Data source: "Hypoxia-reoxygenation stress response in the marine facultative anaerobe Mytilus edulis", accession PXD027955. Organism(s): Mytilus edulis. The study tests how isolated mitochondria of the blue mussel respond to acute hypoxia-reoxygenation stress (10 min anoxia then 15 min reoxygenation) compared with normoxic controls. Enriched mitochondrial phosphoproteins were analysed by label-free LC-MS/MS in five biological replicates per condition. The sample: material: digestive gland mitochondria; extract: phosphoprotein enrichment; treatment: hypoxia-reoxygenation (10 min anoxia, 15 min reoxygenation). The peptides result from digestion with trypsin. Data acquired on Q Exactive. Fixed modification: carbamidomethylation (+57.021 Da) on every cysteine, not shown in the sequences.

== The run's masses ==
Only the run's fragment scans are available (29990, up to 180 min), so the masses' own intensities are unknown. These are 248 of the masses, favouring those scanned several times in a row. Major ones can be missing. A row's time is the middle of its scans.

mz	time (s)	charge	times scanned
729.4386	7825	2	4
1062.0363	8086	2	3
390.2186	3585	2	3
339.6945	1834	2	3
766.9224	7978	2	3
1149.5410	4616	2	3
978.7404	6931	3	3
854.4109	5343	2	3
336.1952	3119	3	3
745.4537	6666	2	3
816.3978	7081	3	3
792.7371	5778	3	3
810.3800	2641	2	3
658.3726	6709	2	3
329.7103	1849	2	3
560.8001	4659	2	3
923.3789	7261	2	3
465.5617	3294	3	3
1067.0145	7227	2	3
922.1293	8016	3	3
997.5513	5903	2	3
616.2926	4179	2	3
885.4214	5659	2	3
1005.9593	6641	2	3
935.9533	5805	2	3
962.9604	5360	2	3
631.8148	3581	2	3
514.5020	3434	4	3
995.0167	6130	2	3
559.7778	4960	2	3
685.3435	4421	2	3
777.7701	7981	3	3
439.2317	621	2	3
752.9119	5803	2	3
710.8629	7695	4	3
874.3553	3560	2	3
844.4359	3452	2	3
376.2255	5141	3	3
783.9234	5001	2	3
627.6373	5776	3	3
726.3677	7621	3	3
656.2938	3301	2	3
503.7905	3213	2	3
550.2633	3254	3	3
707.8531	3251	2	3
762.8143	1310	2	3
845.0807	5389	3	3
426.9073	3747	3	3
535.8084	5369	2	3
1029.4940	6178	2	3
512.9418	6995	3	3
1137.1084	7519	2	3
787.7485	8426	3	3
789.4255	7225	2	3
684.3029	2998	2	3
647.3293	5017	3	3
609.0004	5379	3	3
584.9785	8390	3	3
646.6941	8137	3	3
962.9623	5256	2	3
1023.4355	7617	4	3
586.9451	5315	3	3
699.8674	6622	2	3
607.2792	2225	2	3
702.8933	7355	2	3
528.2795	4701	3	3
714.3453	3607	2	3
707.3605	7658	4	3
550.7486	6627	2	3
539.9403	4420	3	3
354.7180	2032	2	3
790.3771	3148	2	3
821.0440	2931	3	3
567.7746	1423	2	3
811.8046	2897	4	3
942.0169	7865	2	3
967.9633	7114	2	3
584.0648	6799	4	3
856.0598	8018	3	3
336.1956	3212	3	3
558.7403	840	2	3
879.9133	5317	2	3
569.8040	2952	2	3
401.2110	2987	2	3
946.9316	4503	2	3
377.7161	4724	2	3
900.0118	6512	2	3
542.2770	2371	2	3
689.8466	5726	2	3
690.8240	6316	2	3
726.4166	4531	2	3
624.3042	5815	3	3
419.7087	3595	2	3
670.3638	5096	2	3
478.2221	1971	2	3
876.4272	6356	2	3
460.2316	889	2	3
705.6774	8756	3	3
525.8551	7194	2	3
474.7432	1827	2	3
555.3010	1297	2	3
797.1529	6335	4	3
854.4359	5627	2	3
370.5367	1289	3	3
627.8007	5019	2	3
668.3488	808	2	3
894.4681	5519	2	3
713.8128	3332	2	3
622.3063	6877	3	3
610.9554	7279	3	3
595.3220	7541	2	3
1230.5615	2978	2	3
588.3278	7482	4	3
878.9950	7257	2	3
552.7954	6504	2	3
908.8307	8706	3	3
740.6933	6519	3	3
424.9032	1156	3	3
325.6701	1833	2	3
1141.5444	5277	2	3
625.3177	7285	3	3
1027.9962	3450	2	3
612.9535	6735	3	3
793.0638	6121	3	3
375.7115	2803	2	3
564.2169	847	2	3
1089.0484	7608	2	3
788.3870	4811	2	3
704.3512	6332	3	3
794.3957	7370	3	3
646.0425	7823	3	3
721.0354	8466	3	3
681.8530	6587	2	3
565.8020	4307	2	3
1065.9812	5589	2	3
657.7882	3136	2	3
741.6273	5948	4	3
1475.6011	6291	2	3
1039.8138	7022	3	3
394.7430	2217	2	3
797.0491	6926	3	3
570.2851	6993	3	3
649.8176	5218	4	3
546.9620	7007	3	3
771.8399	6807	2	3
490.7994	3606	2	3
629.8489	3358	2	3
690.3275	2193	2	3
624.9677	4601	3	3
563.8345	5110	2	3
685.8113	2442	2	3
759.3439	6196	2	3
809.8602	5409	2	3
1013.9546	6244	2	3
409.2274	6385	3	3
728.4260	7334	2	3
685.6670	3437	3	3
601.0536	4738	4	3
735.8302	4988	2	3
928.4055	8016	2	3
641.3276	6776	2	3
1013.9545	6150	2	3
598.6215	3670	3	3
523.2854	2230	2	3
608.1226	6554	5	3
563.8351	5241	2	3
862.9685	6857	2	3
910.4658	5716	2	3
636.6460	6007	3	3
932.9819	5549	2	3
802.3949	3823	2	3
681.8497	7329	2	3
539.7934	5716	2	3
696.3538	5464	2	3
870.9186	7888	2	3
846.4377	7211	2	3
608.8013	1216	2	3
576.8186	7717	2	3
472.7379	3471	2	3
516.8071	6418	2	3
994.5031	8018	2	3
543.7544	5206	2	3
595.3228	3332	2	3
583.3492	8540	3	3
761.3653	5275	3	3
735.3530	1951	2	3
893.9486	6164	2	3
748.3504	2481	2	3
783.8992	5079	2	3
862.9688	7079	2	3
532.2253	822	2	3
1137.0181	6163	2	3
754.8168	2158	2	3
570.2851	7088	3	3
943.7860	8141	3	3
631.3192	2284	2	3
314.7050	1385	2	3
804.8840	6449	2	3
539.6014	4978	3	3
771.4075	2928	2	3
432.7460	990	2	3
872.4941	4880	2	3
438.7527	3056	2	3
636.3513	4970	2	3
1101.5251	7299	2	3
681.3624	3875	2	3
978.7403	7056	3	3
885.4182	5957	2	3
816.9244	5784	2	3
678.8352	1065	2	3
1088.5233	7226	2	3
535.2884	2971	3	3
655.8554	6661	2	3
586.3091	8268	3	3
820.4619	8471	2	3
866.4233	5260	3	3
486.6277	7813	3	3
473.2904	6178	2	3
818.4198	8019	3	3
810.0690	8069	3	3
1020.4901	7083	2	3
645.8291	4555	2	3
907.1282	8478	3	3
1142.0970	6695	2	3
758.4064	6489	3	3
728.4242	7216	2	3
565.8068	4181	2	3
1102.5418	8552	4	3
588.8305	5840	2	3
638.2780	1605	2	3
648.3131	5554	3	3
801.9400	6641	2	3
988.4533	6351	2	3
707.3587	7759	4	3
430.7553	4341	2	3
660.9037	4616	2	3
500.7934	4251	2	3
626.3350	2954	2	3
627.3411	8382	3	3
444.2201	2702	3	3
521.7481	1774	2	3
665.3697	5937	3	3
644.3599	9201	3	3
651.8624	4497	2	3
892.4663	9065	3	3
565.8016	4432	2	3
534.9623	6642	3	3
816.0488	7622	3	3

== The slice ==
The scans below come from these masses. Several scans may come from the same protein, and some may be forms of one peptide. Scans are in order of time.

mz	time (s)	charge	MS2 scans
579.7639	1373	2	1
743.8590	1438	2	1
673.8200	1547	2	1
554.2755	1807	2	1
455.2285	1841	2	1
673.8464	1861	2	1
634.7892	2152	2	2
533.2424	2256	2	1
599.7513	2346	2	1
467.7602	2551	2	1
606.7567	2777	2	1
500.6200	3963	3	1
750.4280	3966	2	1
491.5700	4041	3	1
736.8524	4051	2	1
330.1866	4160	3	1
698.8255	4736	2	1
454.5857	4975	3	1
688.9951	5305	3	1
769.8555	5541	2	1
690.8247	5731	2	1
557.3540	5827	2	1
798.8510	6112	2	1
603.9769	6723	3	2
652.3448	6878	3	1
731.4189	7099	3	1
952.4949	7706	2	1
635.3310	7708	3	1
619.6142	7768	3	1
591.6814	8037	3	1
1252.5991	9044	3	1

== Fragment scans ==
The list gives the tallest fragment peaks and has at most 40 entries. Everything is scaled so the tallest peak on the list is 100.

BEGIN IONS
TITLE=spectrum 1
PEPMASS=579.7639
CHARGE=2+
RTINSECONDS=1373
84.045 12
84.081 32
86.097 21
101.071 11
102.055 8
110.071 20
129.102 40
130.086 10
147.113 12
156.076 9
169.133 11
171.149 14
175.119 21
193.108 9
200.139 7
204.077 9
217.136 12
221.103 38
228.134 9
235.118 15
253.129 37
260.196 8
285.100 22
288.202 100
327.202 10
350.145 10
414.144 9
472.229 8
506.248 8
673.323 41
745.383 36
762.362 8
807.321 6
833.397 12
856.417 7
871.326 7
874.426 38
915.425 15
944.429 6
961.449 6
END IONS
Fragment assignments: 84.045 (imm E-H2O); 86.097 (imm L/I); 102.055 (imm E); 110.071 (imm H); 175.119 (y(1)); 221.103 (b(2)-CH4SO); 285.100 (b(2)); 288.202 (y(2)); 350.145 (b(3)-CH4SO); 414.144 (b(3)); 506.248 (y(9)++); 745.383 (y(7)); 807.321 (b(8)-CH4SO); 856.417 (y(8)-H2O); 871.326 (b(8)); 874.426 (y(8))
Peptide: M[+15.9949]HEGGEVDIR [high, 99%]

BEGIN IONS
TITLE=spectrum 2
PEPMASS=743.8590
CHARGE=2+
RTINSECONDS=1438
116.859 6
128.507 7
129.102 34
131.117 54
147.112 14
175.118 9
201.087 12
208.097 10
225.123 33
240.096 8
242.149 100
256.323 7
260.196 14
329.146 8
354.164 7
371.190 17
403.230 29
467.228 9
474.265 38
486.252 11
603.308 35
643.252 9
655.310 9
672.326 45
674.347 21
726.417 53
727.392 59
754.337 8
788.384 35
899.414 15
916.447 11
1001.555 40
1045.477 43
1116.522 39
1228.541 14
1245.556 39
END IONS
Fragment assignments: 129.102 (y(1)-H2O); 147.112 (y(1)); 201.087 (internal EA); 225.123 (b(2)-NH3); 242.149 (b(2)); 329.146 (internal QEA); 354.164 (b(3)-NH3); 371.190 (b(3)); 403.230 (y(4)); 474.265 (y(5)); 603.308 (y(6)); 674.347 (y(7)); 788.384 (y(8)); 899.414 (y(9)-NH3); 916.447 (y(9)); 1045.477 (y(10)); 1116.522 (y(11)); 1228.541 (y(12)-NH3); 1245.556 (y(12))
Peptide: LQEAEQNAEAANAK [high, 99%]

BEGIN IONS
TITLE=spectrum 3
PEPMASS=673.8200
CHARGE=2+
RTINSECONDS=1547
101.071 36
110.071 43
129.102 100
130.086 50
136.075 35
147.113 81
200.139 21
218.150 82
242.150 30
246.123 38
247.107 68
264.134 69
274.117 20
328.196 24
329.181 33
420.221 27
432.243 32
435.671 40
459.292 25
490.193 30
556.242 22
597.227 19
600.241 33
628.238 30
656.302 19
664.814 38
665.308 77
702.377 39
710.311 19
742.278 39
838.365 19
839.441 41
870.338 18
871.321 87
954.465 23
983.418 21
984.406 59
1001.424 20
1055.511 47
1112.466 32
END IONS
Fragment assignments: 101.071 (a(1)); 110.071 (imm H); 129.102 (y(1)-H2O); 130.086 (y(1)-NH3); 136.075 (imm Y); 147.113 (y(1)); 200.139 (y(2)-H2O); 218.150 (y(2)); 242.150 (internal LQ); 264.134 (a(2)); 274.117 (b(2)-H2O); 328.196 (y(3)-H2O); 329.181 (y(3)-NH3); 420.221 (y(7)++); 435.671 (b(7)-H2O++); 459.292 (y(4)); 490.193 (b(4)-H2O); 556.242 (b(9)-H2O++); 628.238 (b(5)-NH3); 664.814 (prec-H2O++); 665.308 (prec-NH3++); 702.377 (y(6)); 742.278 (b(6)-NH3); 839.441 (y(7)); 870.338 (b(7)-H2O); 871.321 (b(7)-NH3); 954.465 (y(8)); 983.418 (b(8)-H2O); 984.406 (b(8)-NH3); 1001.424 (b(8)); 1055.511 (y(9)); 1112.466 (b(9)-NH3)
Peptide: QYTDHNELQAK [high, 99%]

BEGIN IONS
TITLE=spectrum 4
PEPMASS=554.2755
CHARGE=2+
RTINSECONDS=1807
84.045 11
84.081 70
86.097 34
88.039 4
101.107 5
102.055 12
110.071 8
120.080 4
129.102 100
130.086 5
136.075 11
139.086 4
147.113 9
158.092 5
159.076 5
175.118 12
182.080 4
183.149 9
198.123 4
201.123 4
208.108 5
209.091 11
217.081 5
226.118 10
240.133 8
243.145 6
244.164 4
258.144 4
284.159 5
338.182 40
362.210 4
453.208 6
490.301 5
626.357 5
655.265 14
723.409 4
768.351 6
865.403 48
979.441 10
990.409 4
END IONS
Fragment assignments: 84.081 (imm K-NH3); 86.097 (imm L/I); 88.039 (imm D); 101.107 (a(1)); 136.075 (imm Y); 158.092 (y(1)-NH3); 175.118 (y(1)); 226.118 (b(2)-NH3); 243.145 (b(2)); 338.182 (y(2)); 453.208 (y(3)); 655.265 (y(5)); 768.351 (y(6)); 865.403 (y(7)); 979.441 (y(8))
Peptide: KNPISDDYR [high, 99%]

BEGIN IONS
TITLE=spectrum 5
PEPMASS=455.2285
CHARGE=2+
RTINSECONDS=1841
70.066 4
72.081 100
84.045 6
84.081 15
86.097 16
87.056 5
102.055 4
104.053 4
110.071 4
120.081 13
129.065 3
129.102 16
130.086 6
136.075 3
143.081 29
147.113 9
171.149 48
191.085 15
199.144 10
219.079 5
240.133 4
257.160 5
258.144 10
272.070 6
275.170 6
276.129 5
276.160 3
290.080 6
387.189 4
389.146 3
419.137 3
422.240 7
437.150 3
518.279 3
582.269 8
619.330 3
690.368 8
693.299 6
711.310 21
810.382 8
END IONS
Fragment assignments: 72.081 (imm V); 84.045 (imm E-H2O); 84.081 (imm K-NH3); 102.055 (imm E); 120.081 (imm F); 129.102 (y(1)-H2O); 130.086 (y(1)-NH3); 147.113 (y(1)); 171.149 (a(2)); 199.144 (b(2)); 257.160 (y(2)-H2O); 258.144 (y(2)-NH3); 272.070 (internal EC-H2O); 275.170 (y(2)); 290.080 (internal EC); 389.146 (internal VEC); 419.137 (internal ECF-H2O); 422.240 (y(3)); 437.150 (internal ECF); 582.269 (y(4)); 693.299 (y(5)-H2O); 711.310 (y(5)); 810.382 (y(6))
Peptide: VVECFQK [high, 99%]

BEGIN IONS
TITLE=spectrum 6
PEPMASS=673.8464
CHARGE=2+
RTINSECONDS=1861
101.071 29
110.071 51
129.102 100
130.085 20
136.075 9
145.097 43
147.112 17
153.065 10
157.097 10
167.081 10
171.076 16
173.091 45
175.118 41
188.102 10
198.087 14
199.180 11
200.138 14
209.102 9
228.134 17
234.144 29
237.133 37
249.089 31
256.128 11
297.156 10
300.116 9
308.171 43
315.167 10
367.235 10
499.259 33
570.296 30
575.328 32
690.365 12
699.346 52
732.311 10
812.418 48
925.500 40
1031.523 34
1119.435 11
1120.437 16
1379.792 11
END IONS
Fragment assignments: 101.071 (imm Q); 110.071 (imm H); 129.102 (y(1)-H2O); 130.085 (y(1)-NH3); 145.097 (a(2)); 147.112 (y(1)); 173.091 (b(2)); 209.102 (internal AH); 234.144 (y(2)); 249.089 (internal TM[+15.9949]); 256.128 (b(3)-H2O); 499.259 (y(4)); 570.296 (y(5)); 699.346 (y(6)); 812.418 (y(7)); 925.500 (y(8))
Peptide: TATM[+15.9949]LLEAHQSK via the M+1 peak [high, 99%]

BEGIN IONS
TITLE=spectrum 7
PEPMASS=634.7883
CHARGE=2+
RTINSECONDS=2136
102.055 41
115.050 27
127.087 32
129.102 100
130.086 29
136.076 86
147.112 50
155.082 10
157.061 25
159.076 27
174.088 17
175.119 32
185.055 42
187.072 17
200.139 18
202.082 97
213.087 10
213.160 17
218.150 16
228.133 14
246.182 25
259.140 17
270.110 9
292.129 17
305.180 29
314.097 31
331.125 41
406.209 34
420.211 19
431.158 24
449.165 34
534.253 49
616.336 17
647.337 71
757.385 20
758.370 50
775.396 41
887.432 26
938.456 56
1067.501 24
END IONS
Fragment assignments: 102.055 (imm E); 129.102 (y(1)-H2O); 130.086 (y(1)-NH3); 136.076 (imm Y); 147.112 (y(1)); 159.076 (internal SA); 174.088 (a(2)); 185.055 (b(2)-NH3); 200.139 (y(2)-H2O); 202.082 (b(2)); 218.150 (y(2)); 228.133 (internal LN); 292.129 (internal YQ); 305.180 (y(3)); 314.097 (b(3)-NH3); 331.125 (b(3)); 420.211 (y(4)); 534.253 (y(5)); 647.337 (y(6)); 757.385 (y(7)-H2O); 758.370 (y(7)-NH3); 775.396 (y(7)); 938.456 (y(8)); 1067.501 (y(9))
Peptide: SNEYQLNDSAK [fairly high, 90%]

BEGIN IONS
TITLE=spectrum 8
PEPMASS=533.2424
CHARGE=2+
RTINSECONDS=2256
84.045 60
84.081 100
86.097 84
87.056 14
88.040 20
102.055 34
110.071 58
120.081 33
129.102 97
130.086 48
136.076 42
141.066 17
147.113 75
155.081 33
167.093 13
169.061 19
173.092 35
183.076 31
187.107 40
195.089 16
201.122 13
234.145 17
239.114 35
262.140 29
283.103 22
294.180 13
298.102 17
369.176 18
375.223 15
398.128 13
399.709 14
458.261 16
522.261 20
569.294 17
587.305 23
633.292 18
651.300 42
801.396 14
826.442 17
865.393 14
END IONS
Fragment assignments: 84.045 (imm E-H2O); 84.081 (imm K-NH3); 86.097 (imm L/I); 88.040 (imm D); 102.055 (a(1)); 129.102 (y(1)-H2O); 130.086 (y(1)-NH3); 147.113 (y(1)); 173.092 (a(2)); 183.076 (b(2)-H2O); 262.140 (y(2)); 298.102 (b(3)-H2O); 375.223 (y(3)); 458.261 (y(4)-CH4SO); 522.261 (y(4)); 587.305 (y(5)-CH4SO); 633.292 (y(5)-H2O); 651.300 (y(5)); 801.396 (y(7)-CH4SO); 865.393 (y(7))
Peptide: EADVEM[+15.9949]IDK [high, 99%]

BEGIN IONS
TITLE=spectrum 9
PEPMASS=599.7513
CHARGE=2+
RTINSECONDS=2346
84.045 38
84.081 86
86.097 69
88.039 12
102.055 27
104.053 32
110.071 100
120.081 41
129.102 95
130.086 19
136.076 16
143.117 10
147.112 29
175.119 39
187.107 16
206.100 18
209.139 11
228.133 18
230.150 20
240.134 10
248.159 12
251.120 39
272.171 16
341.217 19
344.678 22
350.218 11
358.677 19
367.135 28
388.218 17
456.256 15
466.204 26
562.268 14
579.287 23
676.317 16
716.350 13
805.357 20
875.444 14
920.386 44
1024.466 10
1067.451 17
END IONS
Fragment assignments: 84.045 (imm E-H2O); 88.039 (imm D); 102.055 (imm E); 104.053 (imm M); 110.071 (imm H); 120.081 (imm F); 136.076 (imm Y); 175.119 (y(1)); 251.120 (a(2)); 562.268 (y(4)); 676.317 (y(5)); 805.357 (y(6)); 920.386 (y(7)); 1067.451 (y(8))
Peptide: MFDENSHYR [high, 99%]

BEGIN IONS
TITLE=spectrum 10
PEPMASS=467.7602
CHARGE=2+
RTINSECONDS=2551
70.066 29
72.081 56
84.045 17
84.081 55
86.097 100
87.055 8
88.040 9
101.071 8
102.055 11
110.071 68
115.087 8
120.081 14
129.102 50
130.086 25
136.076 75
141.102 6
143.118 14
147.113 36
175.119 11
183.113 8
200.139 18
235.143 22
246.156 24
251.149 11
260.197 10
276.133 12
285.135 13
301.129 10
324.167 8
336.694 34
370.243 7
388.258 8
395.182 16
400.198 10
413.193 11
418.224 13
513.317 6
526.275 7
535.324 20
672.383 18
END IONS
Fragment assignments: 72.081 (imm V); 84.045 (imm Q-NH3); 84.081 (imm K-NH3); 86.097 (imm L/I); 101.071 (imm Q); 110.071 (imm H); 120.081 (imm F); 129.102 (y(1)-H2O); 130.086 (y(1)-NH3); 136.076 (imm Y); 147.113 (y(1)); 235.143 (a(2)); 260.197 (y(2)); 276.133 (internal FQ); 285.135 (internal HF); 301.129 (internal YH); 336.694 (y(5)++); 370.243 (y(3)-H2O); 388.258 (y(3)); 400.198 (b(3)); 413.193 (internal HFQ); 418.224 (y(6)++); 526.275 (internal HFQI); 535.324 (y(4)); 672.383 (y(5))
Peptide: VYHFQIK [high, 99%]

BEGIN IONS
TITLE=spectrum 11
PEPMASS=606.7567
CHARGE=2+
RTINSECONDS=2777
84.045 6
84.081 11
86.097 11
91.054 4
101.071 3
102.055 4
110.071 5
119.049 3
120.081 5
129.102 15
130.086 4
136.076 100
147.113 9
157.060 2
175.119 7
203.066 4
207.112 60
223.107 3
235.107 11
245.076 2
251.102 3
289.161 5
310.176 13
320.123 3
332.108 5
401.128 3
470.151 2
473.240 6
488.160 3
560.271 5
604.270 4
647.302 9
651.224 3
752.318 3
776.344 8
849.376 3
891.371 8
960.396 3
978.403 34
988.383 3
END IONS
Fragment assignments: 84.045 (imm E-H2O); 84.081 (imm K-NH3); 102.055 (imm E); 129.102 (y(1)-H2O); 130.086 (y(1)-NH3); 136.076 (imm Y); 147.113 (y(1)); 203.066 (internal SD); 207.112 (a(2)); 223.107 (internal YS-CO); 235.107 (b(2)); 245.076 (internal DE); 251.102 (internal YS); 310.176 (y(2)); 332.108 (internal SDE); 473.240 (y(3)); 560.271 (y(4)); 647.302 (y(5)); 776.344 (y(6)); 891.371 (y(7)); 960.396 (y(8)-H2O); 978.403 (y(8))
Peptide: AYSDESSYYK [high, 99%]

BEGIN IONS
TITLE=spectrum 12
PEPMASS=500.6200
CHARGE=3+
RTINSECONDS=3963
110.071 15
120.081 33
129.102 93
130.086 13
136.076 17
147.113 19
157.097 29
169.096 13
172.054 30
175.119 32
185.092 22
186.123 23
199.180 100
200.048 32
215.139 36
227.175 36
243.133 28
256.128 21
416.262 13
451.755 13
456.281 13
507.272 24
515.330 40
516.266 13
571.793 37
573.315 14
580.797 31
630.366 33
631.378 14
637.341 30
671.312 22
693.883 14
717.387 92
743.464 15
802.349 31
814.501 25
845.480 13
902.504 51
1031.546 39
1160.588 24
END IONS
Fragment assignments: 175.119 (y(1)); 186.123 (internal GK); 199.180 (a(2)); 215.139 (internal IE-CO); 227.175 (b(2)); 243.133 (internal IE); 416.262 (y(3)); 451.755 (y(8)++); 507.272 (y(9)-H2O++); 515.330 (y(4)); 571.793 (y(10)-H2O++); 580.797 (y(10)++); 637.341 (y(11)++); 693.883 (y(12)++); 717.387 (y(6)); 845.480 (y(7)); 902.504 (y(8)); 1031.546 (y(9)); 1160.588 (y(10))
Peptide: ILIEEGKSDVQLR [high, 99%]

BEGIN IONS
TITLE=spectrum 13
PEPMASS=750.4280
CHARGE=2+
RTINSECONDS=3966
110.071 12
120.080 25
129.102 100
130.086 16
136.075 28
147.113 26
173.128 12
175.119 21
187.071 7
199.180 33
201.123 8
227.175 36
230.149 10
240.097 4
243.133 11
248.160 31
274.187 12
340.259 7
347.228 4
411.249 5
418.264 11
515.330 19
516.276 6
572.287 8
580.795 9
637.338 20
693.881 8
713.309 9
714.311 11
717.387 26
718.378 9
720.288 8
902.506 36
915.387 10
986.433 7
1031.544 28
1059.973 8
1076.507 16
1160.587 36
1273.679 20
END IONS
Same neutral mass as scan 12, at another charge and at about the same time. Shared peaks include scan 12's y(4), y(6), y(8), y(9), y(10), y(10)++, y(11)++ and y(12)++.
Fragment assignments: 175.119 (y(1)); 187.071 (internal EG); 199.180 (a(2)); 227.175 (b(2)); 243.133 (internal IE); 340.259 (b(3)); 515.330 (y(4)); 516.276 (y(9)++); 572.287 (y(10)-NH3++); 580.795 (y(10)++); 637.338 (y(11)++); 693.881 (y(12)++); 717.387 (y(6)); 902.506 (y(8)); 1031.544 (y(9)); 1160.587 (y(10)); 1273.679 (y(11))
Peptide: ILIEEGKSDVQLR [high, 99%]

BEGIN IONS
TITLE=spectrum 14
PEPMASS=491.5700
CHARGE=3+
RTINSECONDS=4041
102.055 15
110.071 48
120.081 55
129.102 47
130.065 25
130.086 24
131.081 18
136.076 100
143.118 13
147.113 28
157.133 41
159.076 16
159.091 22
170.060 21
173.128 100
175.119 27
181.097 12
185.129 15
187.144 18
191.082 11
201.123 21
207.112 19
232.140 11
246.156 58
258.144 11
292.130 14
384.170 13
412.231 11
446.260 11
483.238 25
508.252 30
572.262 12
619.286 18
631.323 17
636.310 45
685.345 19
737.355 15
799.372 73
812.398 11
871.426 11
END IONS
Fragment assignments: 102.055 (imm E); 110.071 (imm H); 129.102 (y(1)-H2O); 130.086 (y(1)-NH3); 147.113 (y(1)); 159.091 (imm W); 173.128 (a(2)); 201.123 (b(2)); 258.144 (y(2)-NH3); 412.231 (y(3)); 572.262 (y(4)); 685.345 (y(5)); 871.426 (y(6))
Peptide: SLSAENWLCHQK [high, 99%]

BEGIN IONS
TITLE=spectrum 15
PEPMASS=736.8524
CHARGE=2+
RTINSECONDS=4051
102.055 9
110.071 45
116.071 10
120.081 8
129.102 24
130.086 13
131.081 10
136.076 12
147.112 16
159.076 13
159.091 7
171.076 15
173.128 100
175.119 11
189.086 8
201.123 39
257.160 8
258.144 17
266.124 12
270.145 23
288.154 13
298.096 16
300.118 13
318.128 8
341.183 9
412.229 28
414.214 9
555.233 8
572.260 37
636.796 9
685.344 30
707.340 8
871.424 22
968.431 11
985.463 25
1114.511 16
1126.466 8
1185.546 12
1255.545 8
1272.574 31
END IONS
The same neutral mass as scan 14, at another charge and at about the same time. Shared peaks include that scan's b(2), y(1), y(3), y(4), y(5) and y(6).
Fragment assignments: 102.055 (imm E); 110.071 (imm H); 129.102 (y(1)-H2O); 130.086 (y(1)-NH3); 131.081 (internal SA-CO); 147.112 (y(1)); 159.076 (internal SA); 159.091 (imm W); 173.128 (a(2)); 201.123 (b(2)); 257.160 (y(2)-H2O); 258.144 (y(2)-NH3); 266.124 (internal HQ); 270.145 (b(3)-H2O); 288.154 (b(3)); 298.096 (internal CH); 341.183 (b(4)-H2O); 412.229 (y(3)); 414.214 (internal NWL); 555.233 (y(4)-NH3); 572.260 (y(4)); 636.796 (y(10)++); 685.344 (y(5)); 871.424 (y(6)); 968.431 (y(7)-NH3); 985.463 (y(7)); 1114.511 (y(8)); 1185.546 (y(9)); 1255.545 (y(10)-NH3); 1272.574 (y(10))
Peptide: SLSAENWLCHQK [high, 99%]

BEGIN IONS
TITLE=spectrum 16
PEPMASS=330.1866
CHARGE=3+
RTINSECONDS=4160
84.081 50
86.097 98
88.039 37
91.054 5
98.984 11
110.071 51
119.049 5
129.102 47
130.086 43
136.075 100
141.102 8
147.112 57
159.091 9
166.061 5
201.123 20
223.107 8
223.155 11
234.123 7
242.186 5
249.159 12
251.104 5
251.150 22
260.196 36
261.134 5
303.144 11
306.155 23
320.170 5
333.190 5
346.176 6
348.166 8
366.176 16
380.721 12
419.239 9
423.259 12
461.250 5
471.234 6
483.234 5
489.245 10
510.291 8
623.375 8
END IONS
Fragment assignments: 84.081 (imm K-NH3); 86.097 (imm L/I); 88.039 (a(1)); 110.071 (imm H); 129.102 (y(1)-H2O); 130.086 (y(1)-NH3); 136.075 (imm Y); 147.112 (y(1)); 201.123 (a(2)); 223.107 (internal SY-CO); 223.155 (internal LH-CO); 242.186 (y(2)-H2O); 251.104 (internal SY); 251.150 (internal LH); 260.196 (y(2)); 348.166 (b(3)-H2O); 366.176 (b(3)); 380.721 (y(6)++); 423.259 (y(3)); 461.250 (b(4)-H2O); 510.291 (y(4)); 623.375 (y(5))
Peptide: DLHLSYLK [high, 99%]

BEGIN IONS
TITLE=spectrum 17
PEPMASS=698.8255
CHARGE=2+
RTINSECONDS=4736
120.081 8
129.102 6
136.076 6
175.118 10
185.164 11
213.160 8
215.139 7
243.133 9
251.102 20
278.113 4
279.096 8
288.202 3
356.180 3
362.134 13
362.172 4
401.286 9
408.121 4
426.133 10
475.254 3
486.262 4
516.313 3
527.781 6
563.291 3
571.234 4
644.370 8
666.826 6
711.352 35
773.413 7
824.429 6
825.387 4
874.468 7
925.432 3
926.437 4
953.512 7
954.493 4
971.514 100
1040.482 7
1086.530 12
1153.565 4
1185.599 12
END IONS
Fragment assignments: 136.076 (imm Y); 175.118 (y(1)); 251.102 (a(2)); 279.096 (b(2)); 288.202 (y(2)); 362.134 (b(3)-CH4SO); 401.286 (y(3)); 408.121 (b(3)-H2O); 426.133 (b(3)); 486.262 (y(8)++); 516.313 (y(4)); 571.234 (internal PTEQD); 644.370 (y(5)); 666.826 (prec-CH4SO++); 773.413 (y(6)); 874.468 (y(7)); 954.493 (y(8)-NH3); 971.514 (y(8))
Peptide: DYM[+15.9949]PTEQDILR [high, 99%]

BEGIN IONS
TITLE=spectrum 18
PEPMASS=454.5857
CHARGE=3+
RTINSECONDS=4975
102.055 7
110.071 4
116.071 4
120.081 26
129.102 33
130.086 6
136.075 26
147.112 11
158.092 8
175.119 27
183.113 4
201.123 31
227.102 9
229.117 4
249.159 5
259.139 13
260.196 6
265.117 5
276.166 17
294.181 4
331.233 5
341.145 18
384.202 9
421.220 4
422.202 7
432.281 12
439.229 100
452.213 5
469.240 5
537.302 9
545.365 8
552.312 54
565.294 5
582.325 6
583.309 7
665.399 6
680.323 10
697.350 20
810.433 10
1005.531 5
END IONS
Fragment assignments: 102.055 (imm E); 136.075 (imm Y); 158.092 (y(1)-NH3); 175.119 (y(1)); 201.123 (a(2)); 227.102 (internal PE); 229.117 (b(2)); 259.139 (y(2)-NH3); 265.117 (internal YT); 276.166 (y(2)); 341.145 (internal PEN); 421.220 (y(3)-H2O); 422.202 (y(3)-NH3); 439.229 (y(3)); 469.240 (internal KPEN); 552.312 (y(4)); 565.294 (b(5)-H2O); 583.309 (b(5)); 665.399 (y(5)); 680.323 (b(6)-NH3); 697.350 (b(6)); 810.433 (b(7)); 1005.531 (y(8))
Peptide: DLKPENLLYTR [high, 99%]

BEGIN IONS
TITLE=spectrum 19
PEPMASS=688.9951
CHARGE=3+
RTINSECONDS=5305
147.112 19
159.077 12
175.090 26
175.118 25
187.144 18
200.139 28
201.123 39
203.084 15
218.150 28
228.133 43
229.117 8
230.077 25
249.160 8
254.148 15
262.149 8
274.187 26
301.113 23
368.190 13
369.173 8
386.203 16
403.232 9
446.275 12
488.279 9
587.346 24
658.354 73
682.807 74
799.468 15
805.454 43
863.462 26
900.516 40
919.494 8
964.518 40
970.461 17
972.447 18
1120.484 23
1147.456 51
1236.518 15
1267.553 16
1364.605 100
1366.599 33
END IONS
Fragment assignments: 147.112 (y(1)); 175.090 (a(2)); 200.139 (y(2)-H2O); 201.123 (y(2)-NH3); 203.084 (b(2)); 218.150 (y(2)); 301.113 (internal GEN); 386.203 (internal GTLN); 682.807 (y(12)++); 1120.484 (y(10)); 1267.553 (y(11)); 1364.605 (y(12))
Peptide: AMGTLNIPFGENDRESDAK [fairly high, 90%]

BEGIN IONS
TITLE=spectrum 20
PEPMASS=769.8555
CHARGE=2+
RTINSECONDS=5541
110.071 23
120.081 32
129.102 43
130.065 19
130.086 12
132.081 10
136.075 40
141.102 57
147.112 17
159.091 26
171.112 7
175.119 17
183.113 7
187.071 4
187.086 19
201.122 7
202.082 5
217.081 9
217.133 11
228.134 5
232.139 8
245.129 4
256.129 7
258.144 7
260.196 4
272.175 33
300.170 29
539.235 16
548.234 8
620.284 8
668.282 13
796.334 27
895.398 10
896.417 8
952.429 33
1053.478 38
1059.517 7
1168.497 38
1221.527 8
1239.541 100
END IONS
Fragment assignments: 120.081 (imm F); 159.091 (imm W); 175.119 (y(1)); 187.071 (internal AD); 217.081 (internal DT); 228.134 (internal VQ); 232.139 (y(2)); 258.144 (internal TGV); 272.175 (a(2)); 300.170 (b(2)); 539.235 (y(4)); 668.282 (y(5)); 796.334 (y(6)); 895.398 (y(7)); 952.429 (y(8)); 1053.478 (y(9)); 1168.497 (y(10)); 1221.527 (y(11)-H2O); 1239.541 (y(11))
Peptide: LWADTGVQECFGR [high, 99%]

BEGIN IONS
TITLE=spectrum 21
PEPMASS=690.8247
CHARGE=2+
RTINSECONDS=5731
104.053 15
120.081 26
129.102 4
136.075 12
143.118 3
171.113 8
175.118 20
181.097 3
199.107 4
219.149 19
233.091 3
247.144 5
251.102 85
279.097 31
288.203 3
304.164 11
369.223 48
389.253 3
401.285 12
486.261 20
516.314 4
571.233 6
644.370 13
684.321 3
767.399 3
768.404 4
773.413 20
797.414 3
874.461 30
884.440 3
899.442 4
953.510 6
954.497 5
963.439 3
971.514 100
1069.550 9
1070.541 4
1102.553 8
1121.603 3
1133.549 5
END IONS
Compared with scan 17, this peptide measures about 16.00 Da lighter. Shared peaks include that scan's y(2), y(3), y(4), y(5), y(6), y(7), y(8) and y(8)++.
Fragment assignments: 104.053 (imm M); 136.075 (imm Y); 171.113 (internal PT-CO); 175.118 (y(1)); 181.097 (internal PT-H2O); 199.107 (internal PT); 251.102 (a(2)); 279.097 (b(2)); 288.203 (y(2)); 401.285 (y(3)); 486.261 (y(8)++); 516.314 (y(4)); 571.233 (internal PTEQD); 644.370 (y(5)); 684.321 (internal PTEQDI); 773.413 (y(6)); 874.461 (y(7)); 953.510 (y(8)-H2O); 971.514 (y(8)); 1102.553 (y(9))
Peptide: DYMPTEQDILR [high, 99%]

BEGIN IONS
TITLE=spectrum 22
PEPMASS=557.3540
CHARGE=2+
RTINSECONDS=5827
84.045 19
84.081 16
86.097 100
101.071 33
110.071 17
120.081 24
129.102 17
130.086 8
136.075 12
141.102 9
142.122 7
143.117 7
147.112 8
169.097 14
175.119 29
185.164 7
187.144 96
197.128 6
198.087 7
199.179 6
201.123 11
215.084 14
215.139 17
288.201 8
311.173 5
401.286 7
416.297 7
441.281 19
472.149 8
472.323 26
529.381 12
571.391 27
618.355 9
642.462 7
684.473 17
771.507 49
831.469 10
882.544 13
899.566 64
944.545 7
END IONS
Fragment assignments: 84.045 (imm Q-NH3); 86.097 (imm L/I); 101.071 (imm Q); 175.119 (y(1)); 187.144 (a(2)); 197.128 (b(2)-H2O); 201.123 (internal SL); 215.139 (b(2)); 288.201 (y(2)); 401.286 (y(3)); 441.281 (y(8)-H2O++); 472.323 (y(4)); 571.391 (y(5)); 684.473 (y(6)); 771.507 (y(7)); 882.544 (y(8)-NH3); 899.566 (y(8))
Peptide: TIQSLVAIIR [high, 99%]

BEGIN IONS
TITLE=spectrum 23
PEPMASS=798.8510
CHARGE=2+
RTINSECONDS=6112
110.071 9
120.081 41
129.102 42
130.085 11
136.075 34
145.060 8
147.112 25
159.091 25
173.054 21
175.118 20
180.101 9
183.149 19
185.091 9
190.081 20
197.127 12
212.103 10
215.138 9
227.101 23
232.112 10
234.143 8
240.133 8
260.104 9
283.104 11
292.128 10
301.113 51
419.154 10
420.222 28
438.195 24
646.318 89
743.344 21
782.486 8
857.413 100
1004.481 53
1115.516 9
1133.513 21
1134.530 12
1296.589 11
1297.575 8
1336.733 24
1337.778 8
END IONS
Fragment assignments: 120.081 (imm F); 129.102 (y(1)-H2O); 130.085 (y(1)-NH3); 136.075 (imm Y); 145.060 (a(2)); 147.112 (y(1)); 159.091 (imm W); 173.054 (b(2)); 212.103 (internal PN); 227.101 (internal PE); 234.143 (y(2)); 283.104 (b(3)-H2O); 292.128 (internal QY); 301.113 (b(3)); 420.222 (y(3)); 438.195 (internal PNPE); 646.318 (y(5)); 857.413 (y(7)); 1004.481 (y(8)); 1115.516 (y(9)-H2O); 1133.513 (y(9)); 1296.589 (y(10))
Peptide: N[+0.9840]GQYEFPNPEWSK [high, 98%]

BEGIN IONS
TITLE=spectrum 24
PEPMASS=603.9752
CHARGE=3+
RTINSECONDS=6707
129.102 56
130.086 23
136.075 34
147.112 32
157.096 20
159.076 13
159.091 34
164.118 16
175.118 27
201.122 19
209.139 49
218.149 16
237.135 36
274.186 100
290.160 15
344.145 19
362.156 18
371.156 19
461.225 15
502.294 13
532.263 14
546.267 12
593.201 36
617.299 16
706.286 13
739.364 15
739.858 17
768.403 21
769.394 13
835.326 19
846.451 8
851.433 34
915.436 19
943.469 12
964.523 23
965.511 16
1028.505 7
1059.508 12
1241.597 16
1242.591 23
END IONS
Fragment assignments: no ion series assigned
Peptide: no peptide assigned

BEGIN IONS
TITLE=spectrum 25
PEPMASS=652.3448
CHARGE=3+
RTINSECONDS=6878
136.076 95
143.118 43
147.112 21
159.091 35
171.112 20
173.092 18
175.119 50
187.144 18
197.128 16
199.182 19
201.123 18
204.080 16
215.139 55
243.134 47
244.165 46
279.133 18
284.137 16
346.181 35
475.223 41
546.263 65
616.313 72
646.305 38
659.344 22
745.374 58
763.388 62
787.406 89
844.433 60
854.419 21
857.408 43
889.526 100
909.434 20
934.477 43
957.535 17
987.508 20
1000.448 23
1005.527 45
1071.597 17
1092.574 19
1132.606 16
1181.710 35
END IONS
Fragment assignments: 136.076 (imm Y); 159.091 (imm W); 175.119 (y(1)); 215.139 (a(2)); 243.134 (b(2)); 646.305 (y(5)); 745.374 (y(6)); 957.535 (y(8)); 1092.574 (b(10)-H2O)
Peptide: LEAPWSAELLVVNYHGR via the M+1 peak [fairly high, 90%]

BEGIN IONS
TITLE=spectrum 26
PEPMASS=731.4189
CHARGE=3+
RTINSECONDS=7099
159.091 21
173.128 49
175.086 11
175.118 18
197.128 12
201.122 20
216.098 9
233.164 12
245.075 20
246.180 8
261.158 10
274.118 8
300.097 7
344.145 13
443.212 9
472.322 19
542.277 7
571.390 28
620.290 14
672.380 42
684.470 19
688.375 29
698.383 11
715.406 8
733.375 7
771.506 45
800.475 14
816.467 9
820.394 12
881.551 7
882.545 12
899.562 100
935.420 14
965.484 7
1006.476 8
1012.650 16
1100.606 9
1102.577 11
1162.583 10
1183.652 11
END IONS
Relative to scan 22, this peptide measures about 1078.54 Da heavier. Recurring here: scan 22's y(1), y(4), y(5), y(6), y(7) and y(8).
Fragment assignments: 173.128 (internal SL-CO); 175.118 (y(1)); 197.128 (internal PV); 201.122 (internal SL); 216.098 (internal NT); 274.118 (b(2)-H2O); 472.322 (y(4)); 571.390 (y(5)); 684.470 (y(6)); 698.383 (b(6)-NH3); 715.406 (b(6)); 771.506 (y(7)); 881.551 (y(8)-H2O); 882.545 (y(8)-NH3); 899.562 (y(8)); 1012.650 (y(9)); 1162.583 (b(10)-H2O)
Peptide: QYKPVVYSNTIQSLVAIIR [fairly high, 90%]

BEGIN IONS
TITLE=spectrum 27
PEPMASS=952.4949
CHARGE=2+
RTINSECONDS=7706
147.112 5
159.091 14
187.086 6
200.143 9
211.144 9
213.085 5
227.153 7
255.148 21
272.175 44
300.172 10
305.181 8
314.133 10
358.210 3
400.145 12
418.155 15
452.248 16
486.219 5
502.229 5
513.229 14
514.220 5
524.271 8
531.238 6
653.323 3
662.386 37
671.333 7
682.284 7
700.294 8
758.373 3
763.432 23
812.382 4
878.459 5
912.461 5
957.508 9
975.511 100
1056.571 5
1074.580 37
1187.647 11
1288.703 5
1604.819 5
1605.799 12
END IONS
Fragment assignments: 147.112 (y(1)); 159.091 (imm W); 211.144 (internal PL); 213.085 (internal PD); 272.175 (a(2)); 300.172 (b(2)); 305.181 (y(3)); 314.133 (internal PDT); 358.210 (internal PLF); 418.155 (internal SDNT); 452.248 (y(4)); 502.229 (b(4)); 524.271 (internal PDTPL); 662.386 (y(6)); 700.294 (b(6)-NH3); 763.432 (y(7)); 878.459 (y(8)); 957.508 (y(9)-H2O); 975.511 (y(9)); 1056.571 (y(10)-H2O); 1074.580 (y(10)); 1288.703 (y(12)); 1604.819 (y(15))
Peptide: WISDNTIVPDTPLFSAK [high, 99%]

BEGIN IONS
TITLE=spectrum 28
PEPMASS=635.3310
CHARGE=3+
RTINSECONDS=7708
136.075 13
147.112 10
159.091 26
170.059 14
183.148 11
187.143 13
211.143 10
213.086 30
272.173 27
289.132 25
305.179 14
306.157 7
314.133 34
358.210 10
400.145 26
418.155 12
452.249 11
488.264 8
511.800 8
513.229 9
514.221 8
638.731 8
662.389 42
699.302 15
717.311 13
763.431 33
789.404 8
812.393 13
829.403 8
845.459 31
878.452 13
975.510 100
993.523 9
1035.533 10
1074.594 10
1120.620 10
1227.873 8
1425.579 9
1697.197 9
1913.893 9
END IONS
Same neutral mass as scan 27, at another charge and at about the same time. Shared peaks include scan 27's y(1), y(3), y(4), y(6), y(7), y(8), y(9) and y(10).
Fragment assignments: 147.112 (y(1)); 159.091 (imm W); 183.148 (internal PL-CO); 211.143 (internal PL); 213.086 (internal PD); 272.173 (a(2)); 305.179 (y(3)); 314.133 (internal PDT); 358.210 (internal PLF); 418.155 (internal SDNT); 452.249 (y(4)); 488.264 (y(9)++); 662.389 (y(6)); 699.302 (b(6)-H2O); 717.311 (b(6)); 763.431 (y(7)); 812.393 (b(7)-H2O); 878.452 (y(8)); 975.510 (y(9)); 1074.594 (y(10))
Peptide: WISDNTIVPDTPLFSAK [high, 99%]

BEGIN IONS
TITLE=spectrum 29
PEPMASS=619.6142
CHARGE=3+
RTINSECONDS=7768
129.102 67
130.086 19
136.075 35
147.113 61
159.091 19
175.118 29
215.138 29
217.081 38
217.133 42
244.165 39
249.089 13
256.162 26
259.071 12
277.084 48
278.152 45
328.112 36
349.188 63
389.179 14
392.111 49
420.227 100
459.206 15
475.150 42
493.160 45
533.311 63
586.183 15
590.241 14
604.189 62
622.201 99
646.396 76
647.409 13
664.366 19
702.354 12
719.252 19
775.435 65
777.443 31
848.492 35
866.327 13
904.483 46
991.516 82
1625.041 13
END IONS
Fragment assignments: 129.102 (y(1)-H2O); 130.086 (y(1)-NH3); 147.113 (y(1)); 217.081 (internal DT); 249.089 (a(2)); 256.162 (internal LAA); 259.071 (b(2)-H2O); 277.084 (b(2)); 278.152 (y(2)); 328.112 (b(3)-CH4SO); 349.188 (y(3)); 392.111 (b(3)); 420.227 (y(4)); 459.206 (internal SEEL); 475.150 (b(4)-H2O); 493.160 (b(4)); 533.311 (y(5)); 590.241 (internal PFSEE); 604.189 (b(5)-H2O); 622.201 (b(5)); 646.396 (y(6)); 719.252 (b(6)); 775.435 (y(7)); 866.327 (b(7)); 904.483 (y(8)); 991.516 (y(9))
Peptide: M[+15.9949]EDTEPFSEELLAAMK [high, 99%]

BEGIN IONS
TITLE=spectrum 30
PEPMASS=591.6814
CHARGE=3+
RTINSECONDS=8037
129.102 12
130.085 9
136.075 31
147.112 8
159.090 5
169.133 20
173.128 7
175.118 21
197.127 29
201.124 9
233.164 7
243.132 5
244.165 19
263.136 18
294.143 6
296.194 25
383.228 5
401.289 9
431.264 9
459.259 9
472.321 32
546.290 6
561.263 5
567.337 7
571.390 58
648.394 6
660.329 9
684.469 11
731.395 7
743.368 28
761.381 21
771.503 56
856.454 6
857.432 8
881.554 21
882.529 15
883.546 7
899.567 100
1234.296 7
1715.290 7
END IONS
Compared with scan 26, this peptide measures about 419.21 Da lighter. Recurring here: scan 26's y(1), y(4), y(5), y(6), y(7) and y(8). Moved by the same mass: that scan's b(6) to 296.194 (b(3) here).
Fragment assignments: 136.075 (imm Y); 169.133 (a(2)); 173.128 (internal SL-CO); 175.118 (y(1)); 197.127 (b(2)); 201.124 (internal SL); 263.136 (internal VY); 296.194 (b(3)); 401.289 (y(3)); 431.264 (a(4)); 459.259 (b(4)); 472.321 (y(4)); 546.290 (b(5)); 571.390 (y(5)); 660.329 (b(6)); 684.469 (y(6)); 743.368 (b(7)-H2O); 761.381 (b(7)); 771.503 (y(7)); 856.454 (b(8)-H2O); 857.432 (b(8)-NH3); 881.554 (y(8)-H2O); 882.529 (y(8)-NH3); 899.567 (y(8))
Peptide: PVVYSNTIQSLVAIIR [high, 99%]

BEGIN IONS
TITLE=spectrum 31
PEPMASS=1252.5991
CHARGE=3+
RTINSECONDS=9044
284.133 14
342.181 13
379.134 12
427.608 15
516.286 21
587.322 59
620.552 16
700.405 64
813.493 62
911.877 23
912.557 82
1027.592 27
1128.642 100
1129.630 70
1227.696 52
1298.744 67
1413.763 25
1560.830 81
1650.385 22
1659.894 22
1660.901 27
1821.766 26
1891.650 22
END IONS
Fragment assignments: 516.286 (y(4)); 587.322 (y(5)); 700.405 (y(6)); 813.493 (y(7)); 912.557 (y(8)); 1027.592 (y(9)); 1128.642 (y(10)); 1227.696 (y(11)); 1298.744 (y(12)); 1413.763 (y(13)); 1560.830 (y(14)); 1659.894 (y(15)); 1660.901 (y(15) isotope); 1821.766 (b(15))
Peptide: EIYCHQTCATDTQNVQFVFDAVTDVIIANNLR [fairly high, 90%]

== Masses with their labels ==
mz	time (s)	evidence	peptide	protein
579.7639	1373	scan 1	M[+15.9949]HEGGEVDIR	Protein farnesyltransferase subunit beta (A0A8S3U3K2)
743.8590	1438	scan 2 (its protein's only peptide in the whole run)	LQEAEQNAEAANAK	MYH6_7 (A0A8S3SV11) (rests on one peptide)
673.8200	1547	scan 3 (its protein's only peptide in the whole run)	QYTDHNELQAK	Uncharacterized protein (A0A8S3QVE1) (rests on one peptide)
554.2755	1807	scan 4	KNPISDDYR	non-specific serine/threonine protein kinase (A0A8S3SMZ9)
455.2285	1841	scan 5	VVECFQK	non-specific serine/threonine protein kinase (A0A8S3SMZ9)
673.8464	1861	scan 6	TATM[+15.9949]LLEAHQSK via the M+1 peak	Tyrosine-protein kinase (A0A8S3SQZ9)
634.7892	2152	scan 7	SNEYQLNDSAK	GNAO (A0A8S3RAD4)
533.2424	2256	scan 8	EADVEM[+15.9949]IDK	Tyrosine-protein kinase (A0A8S3SQZ9)
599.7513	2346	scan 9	MFDENSHYR	E3 ubiquitin-protein ligase CBL (A0A8S3QIL2)
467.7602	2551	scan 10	VYHFQIK	Tyrosine-protein kinase (A0A8S3SQZ9)
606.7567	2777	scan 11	AYSDESSYYK	Tyrosine-protein kinase (A0A8S3SQZ9)
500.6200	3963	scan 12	ILIEEGKSDVQLR	Tyrosine-protein kinase (A0A8S3SQZ9)
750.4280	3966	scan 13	ILIEEGKSDVQLR	Tyrosine-protein kinase (A0A8S3SQZ9)
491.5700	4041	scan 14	SLSAENWLCHQK	Protein farnesyltransferase subunit beta (A0A8S3U3K2)
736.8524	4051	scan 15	SLSAENWLCHQK	Protein farnesyltransferase subunit beta (A0A8S3U3K2)
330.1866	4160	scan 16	DLHLSYLK	Protein farnesyltransferase subunit beta (A0A8S3U3K2)
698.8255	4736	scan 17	DYM[+15.9949]PTEQDILR	GNAO (A0A8S3RAD4)
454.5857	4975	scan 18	DLKPENLLYTR	non-specific serine/threonine protein kinase (A0A8S3SMZ9)
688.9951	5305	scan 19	AMGTLNIPFGENDRESDAK	GNAO (A0A8S3RAD4)
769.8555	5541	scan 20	LWADTGVQECFGR	GNAO (A0A8S3RAD4)
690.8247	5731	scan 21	DYMPTEQDILR	GNAO (A0A8S3RAD4)
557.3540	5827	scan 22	TIQSLVAIIR	GNAO (A0A8S3RAD4)
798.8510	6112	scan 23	N[+0.9840]GQYEFPNPEWSK	non-specific serine/threonine protein kinase (A0A8S3SMZ9)
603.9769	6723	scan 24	unassigned	-
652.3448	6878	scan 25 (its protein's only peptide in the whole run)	LEAPWSAELLVVNYHGR via the M+1 peak	NBAS (A0A8S3RI18) (rests on one peptide)
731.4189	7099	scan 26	QYKPVVYSNTIQSLVAIIR	GNAO (A0A8S3RAD4)
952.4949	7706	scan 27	WISDNTIVPDTPLFSAK	non-specific serine/threonine protein kinase (A0A8S3SMZ9)
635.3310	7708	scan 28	WISDNTIVPDTPLFSAK	non-specific serine/threonine protein kinase (A0A8S3SMZ9)
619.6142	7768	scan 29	M[+15.9949]EDTEPFSEELLAAMK	GNAO (A0A8S3RAD4)
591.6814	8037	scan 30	PVVYSNTIQSLVAIIR	GNAO (A0A8S3RAD4)
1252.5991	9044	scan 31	EIYCHQTCATDTQNVQFVFDAVTDVIIANNLR	GNAO (A0A8S3RAD4)

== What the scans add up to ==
- Scans 1, 14, 15 and 16: 3 peptides of Protein farnesyltransferase subunit beta (MEDL_48015, A0A8S3U3K2). These scans cover residues 65-72, 182-191 and 311-322 of its 410 residues.
- Scans 4, 5, 18, 23, 27 and 28: 5 peptides of non-specific serine/threonine protein kinase (MEDL_32996, A0A8S3SMZ9). These scans cover residues 15-23, 37-43, 145-155, 240-252 and 283-299 of its 354 residues.
- Scans 6, 8, 10, 11, 12 and 13: 5 peptides of Tyrosine-protein kinase (MEDL_33997, A0A8S3SQZ9). These scans cover residues 100-106, 218-226, 246-258, 339-350 and 676-685 of its 809 residues.
- Scans 7, 17, 19, 20, 21, 22, 26, 29, 30 and 31: 9 peptides of GNAO (MEDL_18185, A0A8S3RAD4). These scans cover residues 68-105, 114-129, 131-154, 167-177 and 318-349 of its 354 residues.